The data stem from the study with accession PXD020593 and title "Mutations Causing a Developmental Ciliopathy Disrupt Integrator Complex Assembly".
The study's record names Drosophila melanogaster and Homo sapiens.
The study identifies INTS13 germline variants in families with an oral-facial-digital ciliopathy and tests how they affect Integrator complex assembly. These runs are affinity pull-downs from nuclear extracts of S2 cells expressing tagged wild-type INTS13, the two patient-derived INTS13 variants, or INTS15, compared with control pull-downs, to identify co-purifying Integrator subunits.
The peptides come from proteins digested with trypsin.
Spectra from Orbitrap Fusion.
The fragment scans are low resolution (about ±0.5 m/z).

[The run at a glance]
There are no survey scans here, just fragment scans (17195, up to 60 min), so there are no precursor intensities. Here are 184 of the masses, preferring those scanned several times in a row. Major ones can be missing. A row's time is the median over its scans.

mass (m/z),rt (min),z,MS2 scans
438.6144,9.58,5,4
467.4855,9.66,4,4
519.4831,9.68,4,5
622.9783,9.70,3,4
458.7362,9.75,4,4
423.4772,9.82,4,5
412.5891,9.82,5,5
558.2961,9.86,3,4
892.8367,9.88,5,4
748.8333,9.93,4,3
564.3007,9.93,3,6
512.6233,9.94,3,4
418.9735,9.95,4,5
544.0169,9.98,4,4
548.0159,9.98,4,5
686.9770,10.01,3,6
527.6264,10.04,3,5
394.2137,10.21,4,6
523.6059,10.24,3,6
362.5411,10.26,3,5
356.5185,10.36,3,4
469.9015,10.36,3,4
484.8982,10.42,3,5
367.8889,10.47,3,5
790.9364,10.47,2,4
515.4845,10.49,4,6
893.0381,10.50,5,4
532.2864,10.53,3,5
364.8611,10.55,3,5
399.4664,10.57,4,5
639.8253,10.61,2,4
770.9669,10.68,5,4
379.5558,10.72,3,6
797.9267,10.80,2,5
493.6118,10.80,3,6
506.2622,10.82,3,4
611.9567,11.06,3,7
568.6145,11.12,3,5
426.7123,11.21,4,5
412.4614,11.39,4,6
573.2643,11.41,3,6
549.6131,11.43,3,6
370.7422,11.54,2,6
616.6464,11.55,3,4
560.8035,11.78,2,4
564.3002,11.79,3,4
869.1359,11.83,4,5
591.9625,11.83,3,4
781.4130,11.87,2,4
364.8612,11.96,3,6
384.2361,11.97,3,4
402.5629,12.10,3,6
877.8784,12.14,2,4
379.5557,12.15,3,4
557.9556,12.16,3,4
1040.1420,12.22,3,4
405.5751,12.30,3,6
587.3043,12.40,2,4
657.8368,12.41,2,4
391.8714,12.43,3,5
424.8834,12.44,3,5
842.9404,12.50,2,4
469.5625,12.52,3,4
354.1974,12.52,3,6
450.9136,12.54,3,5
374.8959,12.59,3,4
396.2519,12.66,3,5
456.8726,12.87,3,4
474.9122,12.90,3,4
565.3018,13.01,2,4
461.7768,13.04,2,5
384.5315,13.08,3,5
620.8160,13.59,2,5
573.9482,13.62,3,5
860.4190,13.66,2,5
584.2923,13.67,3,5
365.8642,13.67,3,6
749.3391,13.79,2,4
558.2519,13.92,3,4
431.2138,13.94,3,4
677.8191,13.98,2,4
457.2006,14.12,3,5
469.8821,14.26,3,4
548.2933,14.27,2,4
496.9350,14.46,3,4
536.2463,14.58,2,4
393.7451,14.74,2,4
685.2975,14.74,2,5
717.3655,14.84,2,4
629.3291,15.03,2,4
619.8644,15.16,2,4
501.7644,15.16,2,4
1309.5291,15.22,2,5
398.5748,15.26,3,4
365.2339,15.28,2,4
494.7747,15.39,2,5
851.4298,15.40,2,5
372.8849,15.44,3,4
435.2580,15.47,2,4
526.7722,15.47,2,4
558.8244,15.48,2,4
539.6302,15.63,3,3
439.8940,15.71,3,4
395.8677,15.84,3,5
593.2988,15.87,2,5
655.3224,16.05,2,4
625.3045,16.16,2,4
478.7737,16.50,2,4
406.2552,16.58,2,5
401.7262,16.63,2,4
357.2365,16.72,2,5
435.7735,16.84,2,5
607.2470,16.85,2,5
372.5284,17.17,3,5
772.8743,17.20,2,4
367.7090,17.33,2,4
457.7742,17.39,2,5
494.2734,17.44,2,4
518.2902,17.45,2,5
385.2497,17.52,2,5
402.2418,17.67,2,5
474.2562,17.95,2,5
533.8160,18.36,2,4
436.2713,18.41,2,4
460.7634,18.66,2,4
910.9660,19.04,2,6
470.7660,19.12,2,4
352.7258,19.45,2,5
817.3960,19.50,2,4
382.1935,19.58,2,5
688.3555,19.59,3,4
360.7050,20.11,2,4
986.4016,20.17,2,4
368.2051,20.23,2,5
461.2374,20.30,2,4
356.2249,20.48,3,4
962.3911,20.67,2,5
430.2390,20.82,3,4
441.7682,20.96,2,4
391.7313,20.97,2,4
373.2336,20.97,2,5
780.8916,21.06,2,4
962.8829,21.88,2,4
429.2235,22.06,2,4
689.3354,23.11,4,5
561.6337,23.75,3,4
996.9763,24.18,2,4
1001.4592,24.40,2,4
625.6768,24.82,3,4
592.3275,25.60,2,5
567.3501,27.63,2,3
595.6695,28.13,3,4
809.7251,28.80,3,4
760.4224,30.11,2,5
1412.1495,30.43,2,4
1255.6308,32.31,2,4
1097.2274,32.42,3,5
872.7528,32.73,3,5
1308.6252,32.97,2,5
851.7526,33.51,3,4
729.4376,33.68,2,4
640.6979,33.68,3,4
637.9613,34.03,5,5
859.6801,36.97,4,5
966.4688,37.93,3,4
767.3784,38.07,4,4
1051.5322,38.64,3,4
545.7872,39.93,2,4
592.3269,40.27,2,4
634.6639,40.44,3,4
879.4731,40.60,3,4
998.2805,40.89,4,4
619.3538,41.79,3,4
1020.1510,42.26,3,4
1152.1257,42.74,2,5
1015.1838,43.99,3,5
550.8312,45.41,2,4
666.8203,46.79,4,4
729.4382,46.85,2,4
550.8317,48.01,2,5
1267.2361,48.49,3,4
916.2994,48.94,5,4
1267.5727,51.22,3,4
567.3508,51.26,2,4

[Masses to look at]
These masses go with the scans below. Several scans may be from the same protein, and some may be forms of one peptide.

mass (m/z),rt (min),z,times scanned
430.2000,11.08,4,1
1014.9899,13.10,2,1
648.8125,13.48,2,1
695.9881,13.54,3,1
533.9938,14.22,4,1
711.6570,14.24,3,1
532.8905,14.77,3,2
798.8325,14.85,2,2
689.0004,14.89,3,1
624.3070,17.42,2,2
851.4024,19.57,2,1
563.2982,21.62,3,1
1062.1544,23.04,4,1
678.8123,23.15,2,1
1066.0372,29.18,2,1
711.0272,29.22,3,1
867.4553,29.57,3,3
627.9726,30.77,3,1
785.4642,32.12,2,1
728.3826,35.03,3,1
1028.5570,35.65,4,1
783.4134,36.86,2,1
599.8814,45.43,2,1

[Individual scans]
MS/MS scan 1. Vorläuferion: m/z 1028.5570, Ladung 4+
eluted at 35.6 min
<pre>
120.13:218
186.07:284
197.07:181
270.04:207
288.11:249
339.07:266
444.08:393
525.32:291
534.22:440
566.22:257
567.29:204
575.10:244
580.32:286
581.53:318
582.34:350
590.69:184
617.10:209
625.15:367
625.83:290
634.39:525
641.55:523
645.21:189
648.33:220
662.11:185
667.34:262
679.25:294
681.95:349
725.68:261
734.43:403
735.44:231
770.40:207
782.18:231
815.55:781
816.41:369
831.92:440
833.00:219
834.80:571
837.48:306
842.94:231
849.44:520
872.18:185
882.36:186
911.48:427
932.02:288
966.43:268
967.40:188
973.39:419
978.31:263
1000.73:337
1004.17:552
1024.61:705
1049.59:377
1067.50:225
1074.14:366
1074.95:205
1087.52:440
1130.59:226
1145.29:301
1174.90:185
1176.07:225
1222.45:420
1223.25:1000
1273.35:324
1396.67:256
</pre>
Peak labels:
m/z 288.11: y2
m/z 770.40: y6
m/z 641.55: y10^2
m/z 831.92: y14^2
m/z 932.02: y16^2
m/z 1000.73: y17^2
m/z 1074.14: y18^2
m/z 1130.59: y19^2
m/z 1222.45: y21^2
m/z 815.55: y21^3
m/z 1273.35: y22^2
m/z 849.44: y22^3
m/z 882.36: y23^3
m/z 911.48: y24^3
m/z 1145.29: y31^3
m/z 197.07: b2
m/z 566.22: b5
m/z 679.25: b6
m/z 837.48: b8
m/z 966.43: b9
m/z 1067.50: b10
m/z 1176.07: b22^2
m/z 270.04: y2-H2O
m/z 1049.59: y28^3 or b10-H2O
m/z 120.13: imm. F
m/z 967.40: b9 M+1
Interpretation: VPLQQISAETLSISVTPSIFHTVPQGVHMQDIQQLLR
Conf.: 0.98
Source protein: Rho GTPase activating protein at 16F, isoform E (RhoGAP16F, X2JCF3)

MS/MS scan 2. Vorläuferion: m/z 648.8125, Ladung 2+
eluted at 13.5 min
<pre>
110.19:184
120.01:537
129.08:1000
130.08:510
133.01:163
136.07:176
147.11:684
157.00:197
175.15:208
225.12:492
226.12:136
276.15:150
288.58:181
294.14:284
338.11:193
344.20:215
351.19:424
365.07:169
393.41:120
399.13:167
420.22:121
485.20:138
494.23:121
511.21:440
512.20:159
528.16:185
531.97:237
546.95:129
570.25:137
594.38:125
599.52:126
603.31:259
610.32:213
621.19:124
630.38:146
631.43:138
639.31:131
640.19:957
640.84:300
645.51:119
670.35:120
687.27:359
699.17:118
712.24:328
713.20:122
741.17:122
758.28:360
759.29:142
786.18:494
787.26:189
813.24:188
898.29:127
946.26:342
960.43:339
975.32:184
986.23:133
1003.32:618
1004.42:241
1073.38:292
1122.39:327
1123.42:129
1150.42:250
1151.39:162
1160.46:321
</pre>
Peak labels:
m/z 147.11: y1
m/z 294.14: y2
m/z 351.19: y3
m/z 511.21: y4
m/z 610.32: y5
m/z 898.29: y7
m/z 399.13: b3
m/z 687.27: b5
m/z 946.26: b7
m/z 1003.32: b8
m/z 1150.42: b9
m/z 276.15: y2-H2O
m/z 670.35: b5-NH3
m/z 129.08: a1
m/z 640.19: parent-H2O^2
m/z 120.01: imm. F
m/z 512.20: y4 M+1
m/z 1004.42: b8 M+1
m/z 1151.39: b9 M+1
Interpretation: RLEC(+57.02)QVC(+57.02)GFK
Conf.: 0.99
Source protein: Zinc finger protein ZIPIC (ZIPIC, Q9VAB8)

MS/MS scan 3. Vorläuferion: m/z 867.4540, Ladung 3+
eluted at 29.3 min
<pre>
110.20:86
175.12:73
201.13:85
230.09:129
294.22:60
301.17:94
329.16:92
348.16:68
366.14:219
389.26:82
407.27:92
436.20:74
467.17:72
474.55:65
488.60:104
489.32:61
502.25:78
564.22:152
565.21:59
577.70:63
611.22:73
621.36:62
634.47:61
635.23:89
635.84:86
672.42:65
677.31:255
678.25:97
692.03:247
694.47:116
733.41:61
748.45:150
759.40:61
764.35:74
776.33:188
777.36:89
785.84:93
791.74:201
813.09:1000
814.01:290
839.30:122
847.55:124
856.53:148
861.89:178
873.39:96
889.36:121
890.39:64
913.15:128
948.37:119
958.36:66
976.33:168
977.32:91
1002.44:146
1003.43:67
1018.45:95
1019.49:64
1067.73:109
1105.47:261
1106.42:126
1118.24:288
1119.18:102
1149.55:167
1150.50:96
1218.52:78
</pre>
Peak labels:
m/z 175.12: y1
m/z 436.20: y3
m/z 564.22: y4
m/z 677.31: y5
m/z 776.33: y6
m/z 889.36: y7
m/z 1018.45: y8
m/z 1105.47: y9
m/z 1218.52: y10
m/z 813.09: y14^2
m/z 1067.73: y19^2
m/z 1118.24: y20^2
m/z 366.14: b3
m/z 467.17: b4
m/z 839.30: b8
m/z 976.33: b9
m/z 488.60: b9^2
m/z 635.23: b12^2
m/z 692.03: b13^2
m/z 748.45: b14^2
m/z 856.53: b16^2
m/z 913.15: b17^2
m/z 759.40: y6-NH3
m/z 348.16: b3-H2O
m/z 958.36: b9-H2O
m/z 847.55: b16-H2O^2
m/z 201.13: a2
m/z 948.37: a9
m/z 791.74: b15^2 or y21^3
m/z 565.21: y4 M+1
m/z 678.25: y5 M+1
m/z 777.36: y6 M+1
m/z 890.39: y7 M+1
m/z 977.32: b9 M+1
m/z 1019.49: y8 M+1
m/z 1106.42: y9 M+1
Interpretation: DIHTDTVGHPPVLISELVLQC(+57.02)TR
Conf.: 0.99
Source protein: Zinc finger protein ZIPIC (ZIPIC, Q9VAB8)

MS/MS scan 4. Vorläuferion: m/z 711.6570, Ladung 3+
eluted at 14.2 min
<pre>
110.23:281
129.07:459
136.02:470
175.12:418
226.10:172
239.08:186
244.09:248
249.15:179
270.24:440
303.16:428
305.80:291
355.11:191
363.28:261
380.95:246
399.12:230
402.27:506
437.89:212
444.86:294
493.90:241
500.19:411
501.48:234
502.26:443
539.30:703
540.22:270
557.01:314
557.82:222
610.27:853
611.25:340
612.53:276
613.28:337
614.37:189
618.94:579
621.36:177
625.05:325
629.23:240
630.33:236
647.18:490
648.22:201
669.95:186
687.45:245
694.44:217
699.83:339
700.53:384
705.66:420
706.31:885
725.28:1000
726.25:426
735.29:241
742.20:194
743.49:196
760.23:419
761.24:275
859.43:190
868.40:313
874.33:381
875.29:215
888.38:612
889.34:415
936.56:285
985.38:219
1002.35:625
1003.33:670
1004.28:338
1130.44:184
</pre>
Peak labels:
m/z 175.12: y1
m/z 303.16: y2
m/z 402.27: y3
m/z 539.30: y4
m/z 270.24: y4^2
m/z 610.27: y5
m/z 305.80: y5^2
m/z 725.28: y6
m/z 363.28: y6^2
m/z 888.38: y7
m/z 444.86: y7^2
m/z 1002.35: y8
m/z 1130.44: y9
m/z 687.45: y11^2
m/z 868.40: y14^2
m/z 936.56: y15^2
m/z 399.12: b3
m/z 500.19: b4
m/z 647.18: b5
m/z 760.23: b6
m/z 874.33: b7
m/z 437.89: b7^2
m/z 1003.33: b8
m/z 621.36: y10-H2O^2
m/z 244.09: b2-H2O
m/z 629.23: b5-H2O
m/z 742.20: b6-H2O
m/z 380.95: b6^2 or b3-H2O
m/z 985.38: b8-H2O or y8-NH3
m/z 705.66: parent-H2O^3
m/z 136.02: imm. Y
m/z 540.22: y4 M+1
m/z 611.25: y5 M+1
m/z 648.22: b5 M+1
m/z 726.25: y6 M+1
m/z 875.29: b7 M+1
m/z 889.34: y7 M+1
m/z 1004.28: b8 M+1
Interpretation: C(+57.02)THTFINEQNYDAHVQR
Conf.: 0.99
Source protein: Zinc finger protein ZIPIC (ZIPIC, Q9VAB8)

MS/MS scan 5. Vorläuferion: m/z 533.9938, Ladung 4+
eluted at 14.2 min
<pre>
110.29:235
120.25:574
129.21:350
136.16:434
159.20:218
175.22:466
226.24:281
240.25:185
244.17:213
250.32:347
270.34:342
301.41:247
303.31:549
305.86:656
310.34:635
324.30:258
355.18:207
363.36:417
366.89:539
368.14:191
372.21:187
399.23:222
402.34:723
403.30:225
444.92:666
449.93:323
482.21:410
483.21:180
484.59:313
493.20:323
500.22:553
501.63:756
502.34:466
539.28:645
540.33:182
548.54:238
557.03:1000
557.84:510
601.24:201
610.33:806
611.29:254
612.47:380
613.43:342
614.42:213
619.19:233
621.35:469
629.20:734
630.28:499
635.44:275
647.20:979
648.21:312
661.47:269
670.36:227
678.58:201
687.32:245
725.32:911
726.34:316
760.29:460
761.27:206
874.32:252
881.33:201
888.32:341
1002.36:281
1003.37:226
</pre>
Same neutral mass as scan 4, in a different charge state and at about the same time. Shared peaks include that scan's y5, y5^2, y6, y6^2, y7, y7^2, y8 and y11^2.
Peak labels:
m/z 175.22: y1
m/z 303.31: y2
m/z 402.34: y3
m/z 539.28: y4
m/z 270.34: y4^2
m/z 610.33: y5
m/z 305.86: y5^2
m/z 725.32: y6
m/z 363.36: y6^2
m/z 888.32: y7
m/z 444.92: y7^2
m/z 1002.36: y8
m/z 501.63: y8^2
m/z 687.32: y11^2
m/z 399.23: b3
m/z 500.22: b4
m/z 647.20: b5
m/z 324.30: b5^2
m/z 760.29: b6
m/z 874.32: b7
m/z 244.17: b2-H2O
m/z 110.29: imm. H
m/z 120.25: imm. F
m/z 136.16: imm. Y
m/z 403.30: y3 M+1
m/z 540.33: y4 M+1
m/z 611.29: y5 M+1
m/z 648.21: b5 M+1
m/z 726.34: y6 M+1
m/z 761.27: b6 M+1
Interpretation: C(+57.02)THTFINEQNYDAHVQR
Conf.: 0.99
Source protein: Zinc finger protein ZIPIC (ZIPIC, Q9VAB8)

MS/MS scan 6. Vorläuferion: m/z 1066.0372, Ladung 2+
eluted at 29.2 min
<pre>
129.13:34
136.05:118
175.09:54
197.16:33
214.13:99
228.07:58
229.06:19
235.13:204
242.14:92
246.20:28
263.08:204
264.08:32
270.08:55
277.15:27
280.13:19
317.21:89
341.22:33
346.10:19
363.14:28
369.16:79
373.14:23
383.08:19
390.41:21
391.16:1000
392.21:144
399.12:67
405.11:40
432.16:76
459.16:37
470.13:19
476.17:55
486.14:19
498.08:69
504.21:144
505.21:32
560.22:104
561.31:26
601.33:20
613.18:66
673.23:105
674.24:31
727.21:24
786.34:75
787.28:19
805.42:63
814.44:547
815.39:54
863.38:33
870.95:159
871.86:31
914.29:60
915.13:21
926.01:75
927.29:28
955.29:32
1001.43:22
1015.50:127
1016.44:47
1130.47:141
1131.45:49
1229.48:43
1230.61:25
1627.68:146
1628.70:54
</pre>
Peak labels:
m/z 175.09: y1
m/z 246.20: y2
m/z 317.21: y3
m/z 432.16: y4
m/z 560.22: y5
m/z 673.23: y6
m/z 786.34: y7
m/z 1015.50: y9
m/z 1130.47: y10
m/z 1229.48: y11
m/z 1627.68: y15
m/z 814.44: y15^2
m/z 870.95: y16^2
m/z 263.08: b2
m/z 391.16: b3
m/z 504.21: b4
m/z 601.33: b5
m/z 1001.43: b9
m/z 228.07: y2-H2O
m/z 805.42: y15-H2O^2
m/z 926.01: y17-H2O^2
m/z 373.14: b3-H2O
m/z 486.14: b4-H2O
m/z 235.13: a2
m/z 363.14: a3
m/z 476.17: a4
m/z 392.21: b3 M+1
m/z 505.21: b4 M+1
m/z 561.31: y5 M+1
m/z 674.24: y6 M+1
m/z 787.28: y7 M+1
m/z 1016.44: y9 M+1
m/z 1131.45: y10 M+1
m/z 1230.61: y11 M+1
m/z 1628.70: y15 M+1
Interpretation: YVQLPGDEVDTQLLQDAAR
Conf.: 0.99
Source protein: U6 snRNA-associated Sm-like protein LSm2 (Dmel\CG10418, Q9VTW6)

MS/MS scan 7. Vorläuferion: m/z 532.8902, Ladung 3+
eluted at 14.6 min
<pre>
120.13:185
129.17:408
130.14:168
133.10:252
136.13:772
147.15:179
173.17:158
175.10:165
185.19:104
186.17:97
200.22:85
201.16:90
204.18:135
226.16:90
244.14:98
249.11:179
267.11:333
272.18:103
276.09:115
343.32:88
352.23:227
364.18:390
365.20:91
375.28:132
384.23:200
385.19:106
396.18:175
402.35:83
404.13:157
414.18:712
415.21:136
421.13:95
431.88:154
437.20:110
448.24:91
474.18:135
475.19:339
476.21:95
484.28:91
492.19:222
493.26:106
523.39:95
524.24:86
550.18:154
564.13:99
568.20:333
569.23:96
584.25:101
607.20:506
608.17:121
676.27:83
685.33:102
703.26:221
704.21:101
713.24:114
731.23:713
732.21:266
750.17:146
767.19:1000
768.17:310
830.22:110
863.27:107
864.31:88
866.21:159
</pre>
Peak labels:
m/z 147.15: y1
m/z 204.18: y2
m/z 364.18: y3
m/z 492.19: y4
m/z 607.20: y5
m/z 767.19: y6
m/z 384.23: y6^2
m/z 267.11: b2
m/z 414.18: b3
m/z 568.20: b5
m/z 731.23: b6
m/z 129.17: y1-H2O
m/z 474.18: y4-H2O
m/z 475.19: y4-NH3
m/z 249.11: b2-H2O
m/z 550.18: b5-H2O
m/z 713.24: b6-H2O
m/z 120.13: imm. F
m/z 136.13: imm. Y
m/z 365.20: y3 M+1
m/z 415.21: b3 M+1
m/z 476.21: y4-NH3 M+1
m/z 569.23: b5 M+1
m/z 608.17: y5 M+1
m/z 732.21: b6 M+1
m/z 768.17: y6 M+1
Interpretation: EHFPGYVC(+57.02)DQC(+57.02)GK
Conf.: 0.99
Source protein: Zinc finger protein ZIPIC (ZIPIC, Q9VAB8)

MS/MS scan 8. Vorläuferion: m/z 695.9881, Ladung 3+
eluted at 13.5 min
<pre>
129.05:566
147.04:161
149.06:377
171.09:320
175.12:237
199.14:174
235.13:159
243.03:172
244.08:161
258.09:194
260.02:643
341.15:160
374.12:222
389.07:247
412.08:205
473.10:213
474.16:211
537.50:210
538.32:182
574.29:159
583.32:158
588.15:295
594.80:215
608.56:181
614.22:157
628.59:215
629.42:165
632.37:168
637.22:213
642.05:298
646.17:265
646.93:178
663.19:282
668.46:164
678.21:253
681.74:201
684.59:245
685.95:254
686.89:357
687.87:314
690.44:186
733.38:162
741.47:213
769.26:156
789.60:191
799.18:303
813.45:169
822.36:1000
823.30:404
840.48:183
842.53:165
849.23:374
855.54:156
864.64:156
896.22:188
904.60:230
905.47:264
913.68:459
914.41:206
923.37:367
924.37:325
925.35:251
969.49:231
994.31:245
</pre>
Peak labels:
m/z 175.12: y1
m/z 374.12: y3
m/z 822.36: y7
m/z 923.37: y8
m/z 994.31: y9
m/z 741.47: y13^2
m/z 799.18: y14^2
m/z 849.23: y15^2
m/z 913.68: y16^2
m/z 260.02: b2
m/z 389.07: b3
m/z 243.03: b2-NH3
m/z 473.10: b4-NH3
m/z 588.15: y5 or b5-NH3
m/z 823.30: y7 M+1
Interpretation: MQETDTEQEATPHTIQAR
Conf.: 0.99
Source protein: Protein Notchless (Nle, Q9VPR4)

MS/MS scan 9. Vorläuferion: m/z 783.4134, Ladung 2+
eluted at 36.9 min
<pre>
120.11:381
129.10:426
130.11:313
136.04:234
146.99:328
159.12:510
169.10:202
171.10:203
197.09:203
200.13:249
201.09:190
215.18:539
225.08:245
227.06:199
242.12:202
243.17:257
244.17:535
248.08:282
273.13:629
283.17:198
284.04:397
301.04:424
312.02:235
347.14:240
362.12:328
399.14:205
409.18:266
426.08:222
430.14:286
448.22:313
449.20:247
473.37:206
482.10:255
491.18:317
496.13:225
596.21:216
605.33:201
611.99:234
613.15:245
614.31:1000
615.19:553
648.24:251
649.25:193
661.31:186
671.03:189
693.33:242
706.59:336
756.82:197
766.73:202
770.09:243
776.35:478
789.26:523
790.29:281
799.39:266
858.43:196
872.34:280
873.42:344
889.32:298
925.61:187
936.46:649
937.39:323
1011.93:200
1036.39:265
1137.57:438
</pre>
Peak labels:
m/z 146.99: y1
m/z 248.08: y2
m/z 347.14: y3
m/z 448.22: y4
m/z 789.26: y7
m/z 936.46: y8
m/z 243.17: b2
m/z 129.10: y1-H2O
m/z 225.08: b2-H2O
m/z 312.02: b3-H2O
m/z 426.08: b4-H2O
m/z 613.15: b5-NH3
m/z 215.18: a2
m/z 120.11: imm. F
m/z 159.12: imm. W
m/z 790.29: y7 M+1
m/z 937.39: y8 M+1
Interpretation: ELSNWFDLLTVTK
Conf.: 0.99
Source protein: FI06413p (pira, Q9VYJ5)

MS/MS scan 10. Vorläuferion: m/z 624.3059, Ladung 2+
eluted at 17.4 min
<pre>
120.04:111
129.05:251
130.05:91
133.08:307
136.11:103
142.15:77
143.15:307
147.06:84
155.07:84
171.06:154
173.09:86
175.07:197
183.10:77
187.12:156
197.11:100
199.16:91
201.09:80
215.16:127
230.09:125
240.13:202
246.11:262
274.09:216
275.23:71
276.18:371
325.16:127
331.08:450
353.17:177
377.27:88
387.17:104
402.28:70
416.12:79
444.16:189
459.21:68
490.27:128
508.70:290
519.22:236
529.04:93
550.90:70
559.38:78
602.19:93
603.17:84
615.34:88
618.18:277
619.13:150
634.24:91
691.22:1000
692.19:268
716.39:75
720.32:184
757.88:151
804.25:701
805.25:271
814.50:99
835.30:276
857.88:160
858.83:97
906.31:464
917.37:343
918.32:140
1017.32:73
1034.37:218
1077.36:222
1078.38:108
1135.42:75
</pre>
Peak labels:
m/z 175.07: y1
m/z 276.18: y2
m/z 519.22: y4
m/z 634.24: y5
m/z 691.22: y6
m/z 804.25: y7
m/z 917.37: y8
m/z 459.21: y8^2
m/z 1077.36: y9
m/z 171.06: b2
m/z 331.08: b3
m/z 444.16: b4
m/z 143.15: a2
m/z 416.12: a4
m/z 615.34: parent-H2O^2
m/z 692.19: y6 M+1
m/z 805.25: y7 M+1
m/z 918.32: y8 M+1
m/z 1078.38: y9 M+1
Interpretation: AVC(+57.02)LIGDQDTR
Conf.: 0.99
Source protein: Chromatin-remodeling complex ATPase chain Iswi (Iswi, Q24368)

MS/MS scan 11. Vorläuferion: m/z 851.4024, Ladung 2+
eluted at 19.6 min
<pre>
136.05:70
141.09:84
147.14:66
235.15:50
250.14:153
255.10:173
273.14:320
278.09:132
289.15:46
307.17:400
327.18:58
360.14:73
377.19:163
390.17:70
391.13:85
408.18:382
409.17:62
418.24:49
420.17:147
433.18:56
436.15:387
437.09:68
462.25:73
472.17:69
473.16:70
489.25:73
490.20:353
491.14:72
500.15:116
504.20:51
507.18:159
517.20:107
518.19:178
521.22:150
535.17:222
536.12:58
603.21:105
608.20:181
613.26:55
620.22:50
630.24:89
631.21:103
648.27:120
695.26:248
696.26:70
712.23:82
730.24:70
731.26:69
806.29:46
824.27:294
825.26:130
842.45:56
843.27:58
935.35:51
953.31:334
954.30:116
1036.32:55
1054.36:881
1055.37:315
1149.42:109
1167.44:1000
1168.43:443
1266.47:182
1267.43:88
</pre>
Peak labels:
m/z 147.14: y1
m/z 307.17: y2
m/z 420.17: y3
m/z 521.22: y4
m/z 608.20: y5
m/z 695.26: y6
m/z 824.27: y7
m/z 953.31: y8
m/z 1054.36: y9
m/z 1167.44: y10
m/z 1266.47: y11
m/z 273.14: b3
m/z 436.15: b4
m/z 535.17: b5
m/z 648.27: b6
m/z 289.15: y2-H2O
m/z 504.20: y4-NH3
m/z 806.29: y7-H2O
m/z 935.35: y8-H2O
m/z 1036.32: y9-H2O
m/z 1149.42: y10-H2O
m/z 141.09: b2-H2O
m/z 255.10: b3-H2O
m/z 418.24: b4-H2O
m/z 517.20: b5-H2O
m/z 518.19: b5-NH3
m/z 630.24: b6-H2O
m/z 631.21: b6-NH3
m/z 408.18: a4
m/z 507.18: a5
m/z 620.22: a6
m/z 842.45: parent-H2O^2
m/z 136.05: imm. Y
m/z 437.09: b4 M+1
m/z 536.12: b5 M+1
m/z 696.26: y6 M+1
m/z 825.26: y7 M+1
m/z 954.30: y8 M+1
m/z 1055.37: y9 M+1
m/z 1168.43: y10 M+1
m/z 1267.43: y11 M+1
Interpretation: GTNYVLTEESSTIC(+57.02)K
Conf.: 0.99
Source protein: Zinc finger protein ZIPIC (ZIPIC, Q9VAB8)

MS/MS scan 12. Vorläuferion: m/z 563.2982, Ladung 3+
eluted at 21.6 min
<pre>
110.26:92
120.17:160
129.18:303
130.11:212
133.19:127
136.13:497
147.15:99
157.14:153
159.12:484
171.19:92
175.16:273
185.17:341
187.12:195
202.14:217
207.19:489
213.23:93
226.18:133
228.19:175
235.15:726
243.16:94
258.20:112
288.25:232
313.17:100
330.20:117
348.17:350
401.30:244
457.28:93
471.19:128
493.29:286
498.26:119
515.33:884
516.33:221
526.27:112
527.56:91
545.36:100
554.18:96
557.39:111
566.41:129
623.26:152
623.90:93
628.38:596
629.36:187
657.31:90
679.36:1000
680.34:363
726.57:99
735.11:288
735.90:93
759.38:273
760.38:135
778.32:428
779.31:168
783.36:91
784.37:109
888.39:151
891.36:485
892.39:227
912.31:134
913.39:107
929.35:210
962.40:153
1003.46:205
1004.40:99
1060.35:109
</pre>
Peak labels:
m/z 175.16: y1
m/z 288.25: y2
m/z 401.30: y3
m/z 515.33: y4
m/z 258.20: y4^2
m/z 628.38: y5
m/z 759.38: y6
m/z 888.39: y7
m/z 1003.46: y8
m/z 566.41: y9^2
m/z 623.26: y10^2
m/z 202.14: b2
m/z 330.20: b3
m/z 929.35: b8
m/z 157.14: y1-H2O
m/z 313.17: b3-NH3
m/z 516.33: y4 M+1
m/z 629.36: y5 M+1
m/z 760.38: y6 M+1
m/z 1004.40: y8 M+1
Interpretation: SNQLNKDEMLNIIR
Conf.: 0.99
Source protein: Chromatin-remodeling complex ATPase chain Iswi (Iswi, Q24368)

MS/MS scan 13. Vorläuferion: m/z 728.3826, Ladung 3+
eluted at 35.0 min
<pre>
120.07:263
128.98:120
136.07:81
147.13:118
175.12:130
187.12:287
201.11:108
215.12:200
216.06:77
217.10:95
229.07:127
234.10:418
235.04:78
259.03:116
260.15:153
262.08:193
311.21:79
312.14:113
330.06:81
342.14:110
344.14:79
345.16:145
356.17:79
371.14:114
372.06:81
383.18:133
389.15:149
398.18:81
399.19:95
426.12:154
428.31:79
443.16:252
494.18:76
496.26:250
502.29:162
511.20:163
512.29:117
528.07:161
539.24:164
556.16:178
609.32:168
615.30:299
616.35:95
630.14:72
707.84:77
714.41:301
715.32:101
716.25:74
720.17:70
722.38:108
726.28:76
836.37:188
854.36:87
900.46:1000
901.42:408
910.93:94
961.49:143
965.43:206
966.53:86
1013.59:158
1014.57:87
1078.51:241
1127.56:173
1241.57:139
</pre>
Peak labels:
m/z 175.12: y1
m/z 312.14: y2
m/z 383.18: y3
m/z 496.26: y4
m/z 609.32: y5
m/z 722.38: y6
m/z 836.37: y7
m/z 965.43: y8
m/z 1078.51: y9
m/z 398.18: y10^3
m/z 854.36: y14^2
m/z 910.93: y15^2
m/z 961.49: y16^2
m/z 262.08: b2
m/z 345.16: b3-H2O
m/z 234.10: a2
m/z 120.07: imm. F
m/z 966.53: y8 M+1
Interpretation: NFTIEEEEILENLILAHR
Conf.: 0.99
Source protein: Regulatory protein zeste (Dmel\CG14352, Q9VQ27)

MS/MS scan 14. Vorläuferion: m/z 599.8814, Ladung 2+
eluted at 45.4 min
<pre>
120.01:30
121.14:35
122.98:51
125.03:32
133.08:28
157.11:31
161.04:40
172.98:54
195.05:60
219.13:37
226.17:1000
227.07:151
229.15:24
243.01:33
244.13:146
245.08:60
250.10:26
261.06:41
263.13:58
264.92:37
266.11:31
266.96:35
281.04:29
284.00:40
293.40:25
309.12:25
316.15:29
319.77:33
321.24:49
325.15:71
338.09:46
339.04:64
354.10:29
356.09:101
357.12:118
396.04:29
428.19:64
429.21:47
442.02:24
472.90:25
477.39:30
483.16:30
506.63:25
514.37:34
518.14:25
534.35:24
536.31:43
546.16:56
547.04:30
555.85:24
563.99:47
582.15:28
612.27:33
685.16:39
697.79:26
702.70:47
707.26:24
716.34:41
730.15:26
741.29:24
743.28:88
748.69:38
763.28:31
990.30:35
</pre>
Peak labels: no ion series assigned
Interpretation: unknown

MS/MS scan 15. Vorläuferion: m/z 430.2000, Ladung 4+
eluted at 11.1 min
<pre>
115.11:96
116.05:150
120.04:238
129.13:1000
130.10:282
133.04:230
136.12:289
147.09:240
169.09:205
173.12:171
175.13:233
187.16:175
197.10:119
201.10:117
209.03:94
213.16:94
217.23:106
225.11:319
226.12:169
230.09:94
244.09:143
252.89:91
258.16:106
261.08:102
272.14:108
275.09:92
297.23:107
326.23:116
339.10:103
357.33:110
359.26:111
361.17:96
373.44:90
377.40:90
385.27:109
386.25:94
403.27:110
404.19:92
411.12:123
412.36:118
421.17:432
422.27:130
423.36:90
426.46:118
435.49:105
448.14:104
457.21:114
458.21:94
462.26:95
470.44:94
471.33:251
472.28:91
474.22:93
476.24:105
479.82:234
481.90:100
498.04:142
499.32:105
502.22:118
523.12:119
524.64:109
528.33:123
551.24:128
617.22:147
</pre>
Peak labels:
m/z 147.09: y1
m/z 261.08: y2
m/z 421.17: y3
m/z 617.22: y5
m/z 225.11: b2
m/z 471.33: b9^2
m/z 551.24: b10^2
m/z 129.13: y1-H2O
m/z 244.09: y2-NH3
m/z 502.22: y4-H2O
m/z 197.10: a2
m/z 120.04: imm. F
m/z 422.27: y3 M+1
Interpretation: SHTGDKPFAC(+57.02)PVC(+57.02)NK
Conf.: 0.99
Source protein: Zinc finger protein ZIPIC (ZIPIC, Q9VAB8)

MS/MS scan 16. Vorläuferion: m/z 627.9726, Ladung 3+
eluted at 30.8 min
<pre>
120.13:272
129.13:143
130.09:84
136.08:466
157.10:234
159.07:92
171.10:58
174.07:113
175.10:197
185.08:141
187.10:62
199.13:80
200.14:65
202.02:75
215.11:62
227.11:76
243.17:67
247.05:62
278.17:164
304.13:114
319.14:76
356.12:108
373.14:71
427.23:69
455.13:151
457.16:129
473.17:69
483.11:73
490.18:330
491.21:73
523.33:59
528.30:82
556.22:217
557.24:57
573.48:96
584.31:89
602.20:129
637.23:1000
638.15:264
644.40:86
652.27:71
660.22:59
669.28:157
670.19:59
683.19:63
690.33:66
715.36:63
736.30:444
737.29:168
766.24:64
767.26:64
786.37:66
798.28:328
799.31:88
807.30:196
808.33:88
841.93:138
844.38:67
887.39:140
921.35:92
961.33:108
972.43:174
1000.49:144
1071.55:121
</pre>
Peak labels:
m/z 175.10: y1
m/z 304.13: y2
m/z 490.18: y3
m/z 637.23: y4
m/z 319.14: y4^2
m/z 736.30: y5
m/z 807.30: y6
m/z 921.35: y7
m/z 199.13: b2
m/z 457.16: b4
m/z 556.22: b5
m/z 669.28: b6
m/z 798.28: b7
m/z 961.33: b8
m/z 157.10: y1-H2O
m/z 473.17: y3-NH3
m/z 171.10: a2
m/z 120.13: imm. F
m/z 136.08: imm. Y
m/z 159.07: imm. W
m/z 491.21: y3 M+1
m/z 557.24: b5 M+1
m/z 638.15: y4 M+1
m/z 670.19: b6 M+1
m/z 737.29: y5 M+1
m/z 799.31: b7 M+1
m/z 808.33: y6 M+1
Interpretation: TPEEVIEYNAVFWER
Conf.: 0.99
Source protein: Chromatin-remodeling complex ATPase chain Iswi (Iswi, Q24368)

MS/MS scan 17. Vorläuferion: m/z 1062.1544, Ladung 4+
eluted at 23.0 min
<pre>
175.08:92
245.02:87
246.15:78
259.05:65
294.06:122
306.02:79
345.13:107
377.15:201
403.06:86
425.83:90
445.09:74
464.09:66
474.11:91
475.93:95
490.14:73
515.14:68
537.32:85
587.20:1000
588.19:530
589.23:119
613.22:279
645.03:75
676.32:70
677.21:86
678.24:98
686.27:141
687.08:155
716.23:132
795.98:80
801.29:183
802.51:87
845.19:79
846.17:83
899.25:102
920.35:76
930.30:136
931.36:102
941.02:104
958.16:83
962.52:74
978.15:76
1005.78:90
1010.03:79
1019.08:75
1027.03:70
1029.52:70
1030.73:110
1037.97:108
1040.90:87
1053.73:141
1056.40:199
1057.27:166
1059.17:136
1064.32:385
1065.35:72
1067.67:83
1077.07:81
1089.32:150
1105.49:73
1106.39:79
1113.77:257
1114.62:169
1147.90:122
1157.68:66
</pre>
Peak labels:
m/z 175.08: y1
m/z 306.02: y2
m/z 377.15: y3
m/z 490.14: y4
m/z 587.20: y5
m/z 294.06: y5^2
m/z 686.27: y6
m/z 801.29: y7
m/z 930.30: y8
m/z 716.23: b6
m/z 845.19: b7
m/z 1089.32: b9
m/z 464.09: b4-H2O
m/z 931.36: y8 M+1
Interpretation: HEQSYAEEDSTMNYNDHDDDADEMNDDEEDVPLAMR
Conf.: 0.90
Source protein: DNA topoisomerase 1 (Top1, P30189)

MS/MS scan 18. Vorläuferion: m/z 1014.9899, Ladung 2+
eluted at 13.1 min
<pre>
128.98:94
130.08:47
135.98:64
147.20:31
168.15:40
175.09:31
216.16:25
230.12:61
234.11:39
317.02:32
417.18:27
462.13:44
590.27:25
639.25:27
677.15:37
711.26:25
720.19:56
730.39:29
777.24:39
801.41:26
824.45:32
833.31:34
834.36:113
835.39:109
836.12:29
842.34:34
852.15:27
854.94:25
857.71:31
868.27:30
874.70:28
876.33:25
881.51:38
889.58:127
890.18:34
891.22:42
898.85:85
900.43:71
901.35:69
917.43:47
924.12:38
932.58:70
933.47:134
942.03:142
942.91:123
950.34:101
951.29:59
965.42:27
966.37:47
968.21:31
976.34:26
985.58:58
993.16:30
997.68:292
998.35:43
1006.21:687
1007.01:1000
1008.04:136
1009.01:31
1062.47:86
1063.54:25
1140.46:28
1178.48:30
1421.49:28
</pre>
Peak labels:
m/z 147.20: y1
m/z 234.11: y2
m/z 1062.47: y9
m/z 1421.49: y12
m/z 711.26: y12^2
m/z 900.43: y15^2
m/z 230.12: b2
m/z 317.02: b3
m/z 852.15: b7
m/z 898.85: b15^2
m/z 128.98: y1-H2O
m/z 216.16: y2-H2O
m/z 462.13: b4-H2O
m/z 590.27: b5-H2O
m/z 720.19: b6-NH3
m/z 950.34: b8-NH3
m/z 1178.48: b10-NH3
m/z 889.58: b15-H2O^2
m/z 824.45: a7
m/z 834.36: y7 or b7-H2O
m/z 942.03: b16^2 or y16-H2O^2
m/z 1006.21: parent-H2O^2
m/z 135.98: imm. Y
m/z 951.29: b8-NH3 M+1
m/z 1063.54: y9 M+1
Interpretation: QTSYKEDDLDRETTISK
Conf.: 0.99
Source protein: Zinc finger protein ZIPIC (ZIPIC, Q9VAB8)

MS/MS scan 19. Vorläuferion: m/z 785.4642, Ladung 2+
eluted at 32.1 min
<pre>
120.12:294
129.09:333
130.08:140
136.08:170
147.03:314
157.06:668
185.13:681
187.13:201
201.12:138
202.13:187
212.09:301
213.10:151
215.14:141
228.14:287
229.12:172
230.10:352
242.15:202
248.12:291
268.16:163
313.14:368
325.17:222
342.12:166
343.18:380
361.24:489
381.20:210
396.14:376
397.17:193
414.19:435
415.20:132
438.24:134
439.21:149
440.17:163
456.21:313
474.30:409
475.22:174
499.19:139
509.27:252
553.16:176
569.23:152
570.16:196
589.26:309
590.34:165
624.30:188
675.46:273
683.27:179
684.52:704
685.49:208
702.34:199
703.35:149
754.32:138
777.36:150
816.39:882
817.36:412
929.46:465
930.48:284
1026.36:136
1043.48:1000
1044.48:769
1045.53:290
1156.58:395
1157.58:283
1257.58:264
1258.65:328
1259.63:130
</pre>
Peak labels:
m/z 147.03: y1
m/z 248.12: y2
m/z 361.24: y3
m/z 474.30: y4
m/z 589.26: y5
m/z 702.34: y6
m/z 816.39: y7
m/z 929.46: y8
m/z 1043.48: y9
m/z 1156.58: y10
m/z 1257.58: y11
m/z 185.13: b2
m/z 313.14: b3
m/z 414.19: b4
m/z 754.32: b7
m/z 129.09: y1-H2O
m/z 230.10: y2-H2O
m/z 343.18: y3-H2O
m/z 396.14: b4-H2O
m/z 509.27: b5-H2O
m/z 624.30: b6-NH3
m/z 157.06: a2
m/z 499.19: a5
m/z 415.20: b4 M+1
m/z 475.22: y4 M+1
m/z 817.36: y7 M+1
m/z 930.48: y8 M+1
m/z 1044.48: y9 M+1
m/z 1157.58: y10 M+1
Interpretation: ALQTLNINLDILTK
Conf.: 0.99
Source protein: Transcription elongation factor S-II (TfIIS, P20232)

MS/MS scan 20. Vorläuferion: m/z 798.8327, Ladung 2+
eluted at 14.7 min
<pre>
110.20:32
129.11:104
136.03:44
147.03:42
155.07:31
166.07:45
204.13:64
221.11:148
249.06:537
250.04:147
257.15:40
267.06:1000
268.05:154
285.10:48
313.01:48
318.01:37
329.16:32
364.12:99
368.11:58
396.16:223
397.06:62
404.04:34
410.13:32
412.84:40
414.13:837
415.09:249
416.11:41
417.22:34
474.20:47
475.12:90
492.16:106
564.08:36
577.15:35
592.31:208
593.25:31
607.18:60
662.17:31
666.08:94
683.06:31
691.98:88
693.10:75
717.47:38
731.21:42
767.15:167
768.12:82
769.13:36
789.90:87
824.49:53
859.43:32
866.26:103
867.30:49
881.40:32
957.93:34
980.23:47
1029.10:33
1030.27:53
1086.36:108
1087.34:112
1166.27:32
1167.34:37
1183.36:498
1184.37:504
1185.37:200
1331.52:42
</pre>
The same neutral mass as scan 7, in a different charge state and at about the same time. The peaks in common include that scan's b3, b6, y1, y2, y3, y4, y5 and y6.
Peak labels:
m/z 147.03: y1
m/z 204.13: y2
m/z 364.12: y3
m/z 492.16: y4
m/z 607.18: y5
m/z 767.15: y6
m/z 866.26: y7
m/z 1086.36: y9
m/z 1183.36: y10
m/z 592.31: y10^2
m/z 666.08: y11^2
m/z 267.06: b2
m/z 414.13: b3
m/z 731.21: b6
m/z 129.11: y1-H2O
m/z 474.20: y4-H2O
m/z 475.12: y4-NH3
m/z 249.06: b2-H2O
m/z 396.16: b3-H2O
m/z 1087.34: b9-H2O
m/z 789.90: parent-H2O^2
m/z 136.03: imm. Y
m/z 415.09: b3 M+1
m/z 768.12: y6 M+1
m/z 867.30: y7 M+1
Interpretation: EHFPGYVC(+57.02)DQC(+57.02)GK
Conf.: 0.99
Source protein: Zinc finger protein ZIPIC (ZIPIC, Q9VAB8)

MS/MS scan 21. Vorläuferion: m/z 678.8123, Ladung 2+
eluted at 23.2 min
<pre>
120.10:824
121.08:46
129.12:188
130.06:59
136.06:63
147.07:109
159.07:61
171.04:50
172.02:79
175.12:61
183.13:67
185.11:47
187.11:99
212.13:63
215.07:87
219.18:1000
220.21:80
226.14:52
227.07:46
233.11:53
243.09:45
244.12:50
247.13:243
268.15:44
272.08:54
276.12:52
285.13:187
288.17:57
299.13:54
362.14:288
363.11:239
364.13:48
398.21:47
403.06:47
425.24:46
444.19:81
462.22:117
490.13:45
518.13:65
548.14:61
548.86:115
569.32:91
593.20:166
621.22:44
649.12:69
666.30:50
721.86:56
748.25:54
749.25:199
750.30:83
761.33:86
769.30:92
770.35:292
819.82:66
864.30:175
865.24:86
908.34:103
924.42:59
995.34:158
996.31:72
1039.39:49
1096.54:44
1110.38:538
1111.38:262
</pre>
Peak labels: no ion series assigned
Interpretation: unidentified

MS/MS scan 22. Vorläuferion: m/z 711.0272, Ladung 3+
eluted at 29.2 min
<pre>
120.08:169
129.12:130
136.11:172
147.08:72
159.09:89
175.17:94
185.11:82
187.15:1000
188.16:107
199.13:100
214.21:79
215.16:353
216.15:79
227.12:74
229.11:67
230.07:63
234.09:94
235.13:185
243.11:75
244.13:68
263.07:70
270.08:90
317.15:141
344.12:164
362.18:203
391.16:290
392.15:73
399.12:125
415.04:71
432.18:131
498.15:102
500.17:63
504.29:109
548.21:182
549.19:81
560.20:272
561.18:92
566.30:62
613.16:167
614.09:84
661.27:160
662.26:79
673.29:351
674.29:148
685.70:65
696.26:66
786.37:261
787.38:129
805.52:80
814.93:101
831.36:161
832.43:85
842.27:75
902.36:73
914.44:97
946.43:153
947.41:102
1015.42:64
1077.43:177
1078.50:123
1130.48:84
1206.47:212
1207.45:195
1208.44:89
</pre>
Same neutral mass as scan 6, in a different charge state and at about the same time. The peaks in common include scan 6's y1, y3, y4, y5, y6, y7, y9 and y10.
Peak labels:
m/z 175.17: y1
m/z 317.15: y3
m/z 159.09: y3^2
m/z 432.18: y4
m/z 560.20: y5
m/z 673.29: y6
m/z 786.37: y7
m/z 914.44: y8
m/z 1015.42: y9
m/z 1130.48: y10
m/z 263.07: b2
m/z 391.16: b3
m/z 504.29: b4
m/z 902.36: b8
m/z 229.11: y2-NH3
m/z 415.04: y4-NH3
m/z 805.52: y15-H2O^2
m/z 187.15: b3-H2O^2
m/z 235.13: a2
m/z 136.11: imm. Y
m/z 392.15: b3 M+1
m/z 561.18: y5 M+1
m/z 674.29: y6 M+1
m/z 787.38: y7 M+1
Interpretation: YVQLPGDEVDTQLLQDAAR
Conf.: 0.99
Source protein: U6 snRNA-associated Sm-like protein LSm2 (Dmel\CG10418, Q9VTW6)

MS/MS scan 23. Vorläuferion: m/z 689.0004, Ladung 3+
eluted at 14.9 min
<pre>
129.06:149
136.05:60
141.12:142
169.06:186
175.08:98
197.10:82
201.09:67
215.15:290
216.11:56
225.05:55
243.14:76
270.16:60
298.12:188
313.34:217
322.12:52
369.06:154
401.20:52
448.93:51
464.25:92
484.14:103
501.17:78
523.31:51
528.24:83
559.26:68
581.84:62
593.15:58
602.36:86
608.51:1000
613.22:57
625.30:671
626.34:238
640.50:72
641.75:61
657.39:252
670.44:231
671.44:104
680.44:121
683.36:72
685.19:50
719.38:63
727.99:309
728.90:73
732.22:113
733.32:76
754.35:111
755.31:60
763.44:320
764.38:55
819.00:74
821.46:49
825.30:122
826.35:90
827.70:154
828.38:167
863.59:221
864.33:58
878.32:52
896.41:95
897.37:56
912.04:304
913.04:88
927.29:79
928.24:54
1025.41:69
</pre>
Peak labels: no ion series assigned
Interpretation: none found

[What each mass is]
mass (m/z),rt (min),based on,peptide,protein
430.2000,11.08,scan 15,SHTGDKPFAC(+57.02)PVC(+57.02)NK,ZIPIC
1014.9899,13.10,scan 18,QTSYKEDDLDRETTISK,ZIPIC
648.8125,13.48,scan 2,RLEC(+57.02)QVC(+57.02)GFK,ZIPIC
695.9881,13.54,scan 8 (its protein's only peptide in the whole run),MQETDTEQEATPHTIQAR,Nle (rests on one peptide)
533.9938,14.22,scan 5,C(+57.02)THTFINEQNYDAHVQR,ZIPIC
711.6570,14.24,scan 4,C(+57.02)THTFINEQNYDAHVQR,ZIPIC
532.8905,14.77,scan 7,EHFPGYVC(+57.02)DQC(+57.02)GK,ZIPIC
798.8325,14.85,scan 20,EHFPGYVC(+57.02)DQC(+57.02)GK,ZIPIC
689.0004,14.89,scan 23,unlabelled,-
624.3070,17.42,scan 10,AVC(+57.02)LIGDQDTR,Iswi
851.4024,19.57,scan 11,GTNYVLTEESSTIC(+57.02)K,ZIPIC
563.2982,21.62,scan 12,SNQLNKDEMLNIIR,Iswi
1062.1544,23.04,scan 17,HEQSYAEEDSTMNYNDHDDDADEMNDDEEDVPLAMR,Top1
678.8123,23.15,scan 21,unlabelled,-
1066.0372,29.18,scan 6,YVQLPGDEVDTQLLQDAAR,U6 snRNA-associated Sm-like protein LSm2 (Q9VTW6)
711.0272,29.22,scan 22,YVQLPGDEVDTQLLQDAAR,U6 snRNA-associated Sm-like protein LSm2 (Q9VTW6)
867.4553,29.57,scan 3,DIHTDTVGHPPVLISELVLQC(+57.02)TR,ZIPIC
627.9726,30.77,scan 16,TPEEVIEYNAVFWER,Iswi
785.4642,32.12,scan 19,ALQTLNINLDILTK,TfIIS
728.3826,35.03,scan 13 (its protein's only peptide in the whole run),NFTIEEEEILENLILAHR,Regulatory protein zeste (Q9VQ27) (rests on one peptide)
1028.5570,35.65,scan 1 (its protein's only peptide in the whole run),VPLQQISAETLSISVTPSIFHTVPQGVHMQDIQQLLR,RhoGAP16F (rests on one peptide)
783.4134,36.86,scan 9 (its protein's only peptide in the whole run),ELSNWFDLLTVTK,pira (rests on one peptide)
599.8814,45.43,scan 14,unlabelled,-

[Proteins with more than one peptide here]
- Scans 2, 3, 4, 5, 7, 11, 15, 18 and 20: 7 peptides of Zinc finger protein ZIPIC (ZIPIC, Q9VAB8). These scans cover residues 15-52, 90-106, 279-291, 368-377, 390-404 and 435-451 of its 457 residues.
- Scans 10, 12 and 16: 3 peptides of Chromatin-remodeling complex ATPase chain Iswi (Iswi, Q24368). These scans cover residues 205-215, 590-603 and 831-845 of its 1027 residues.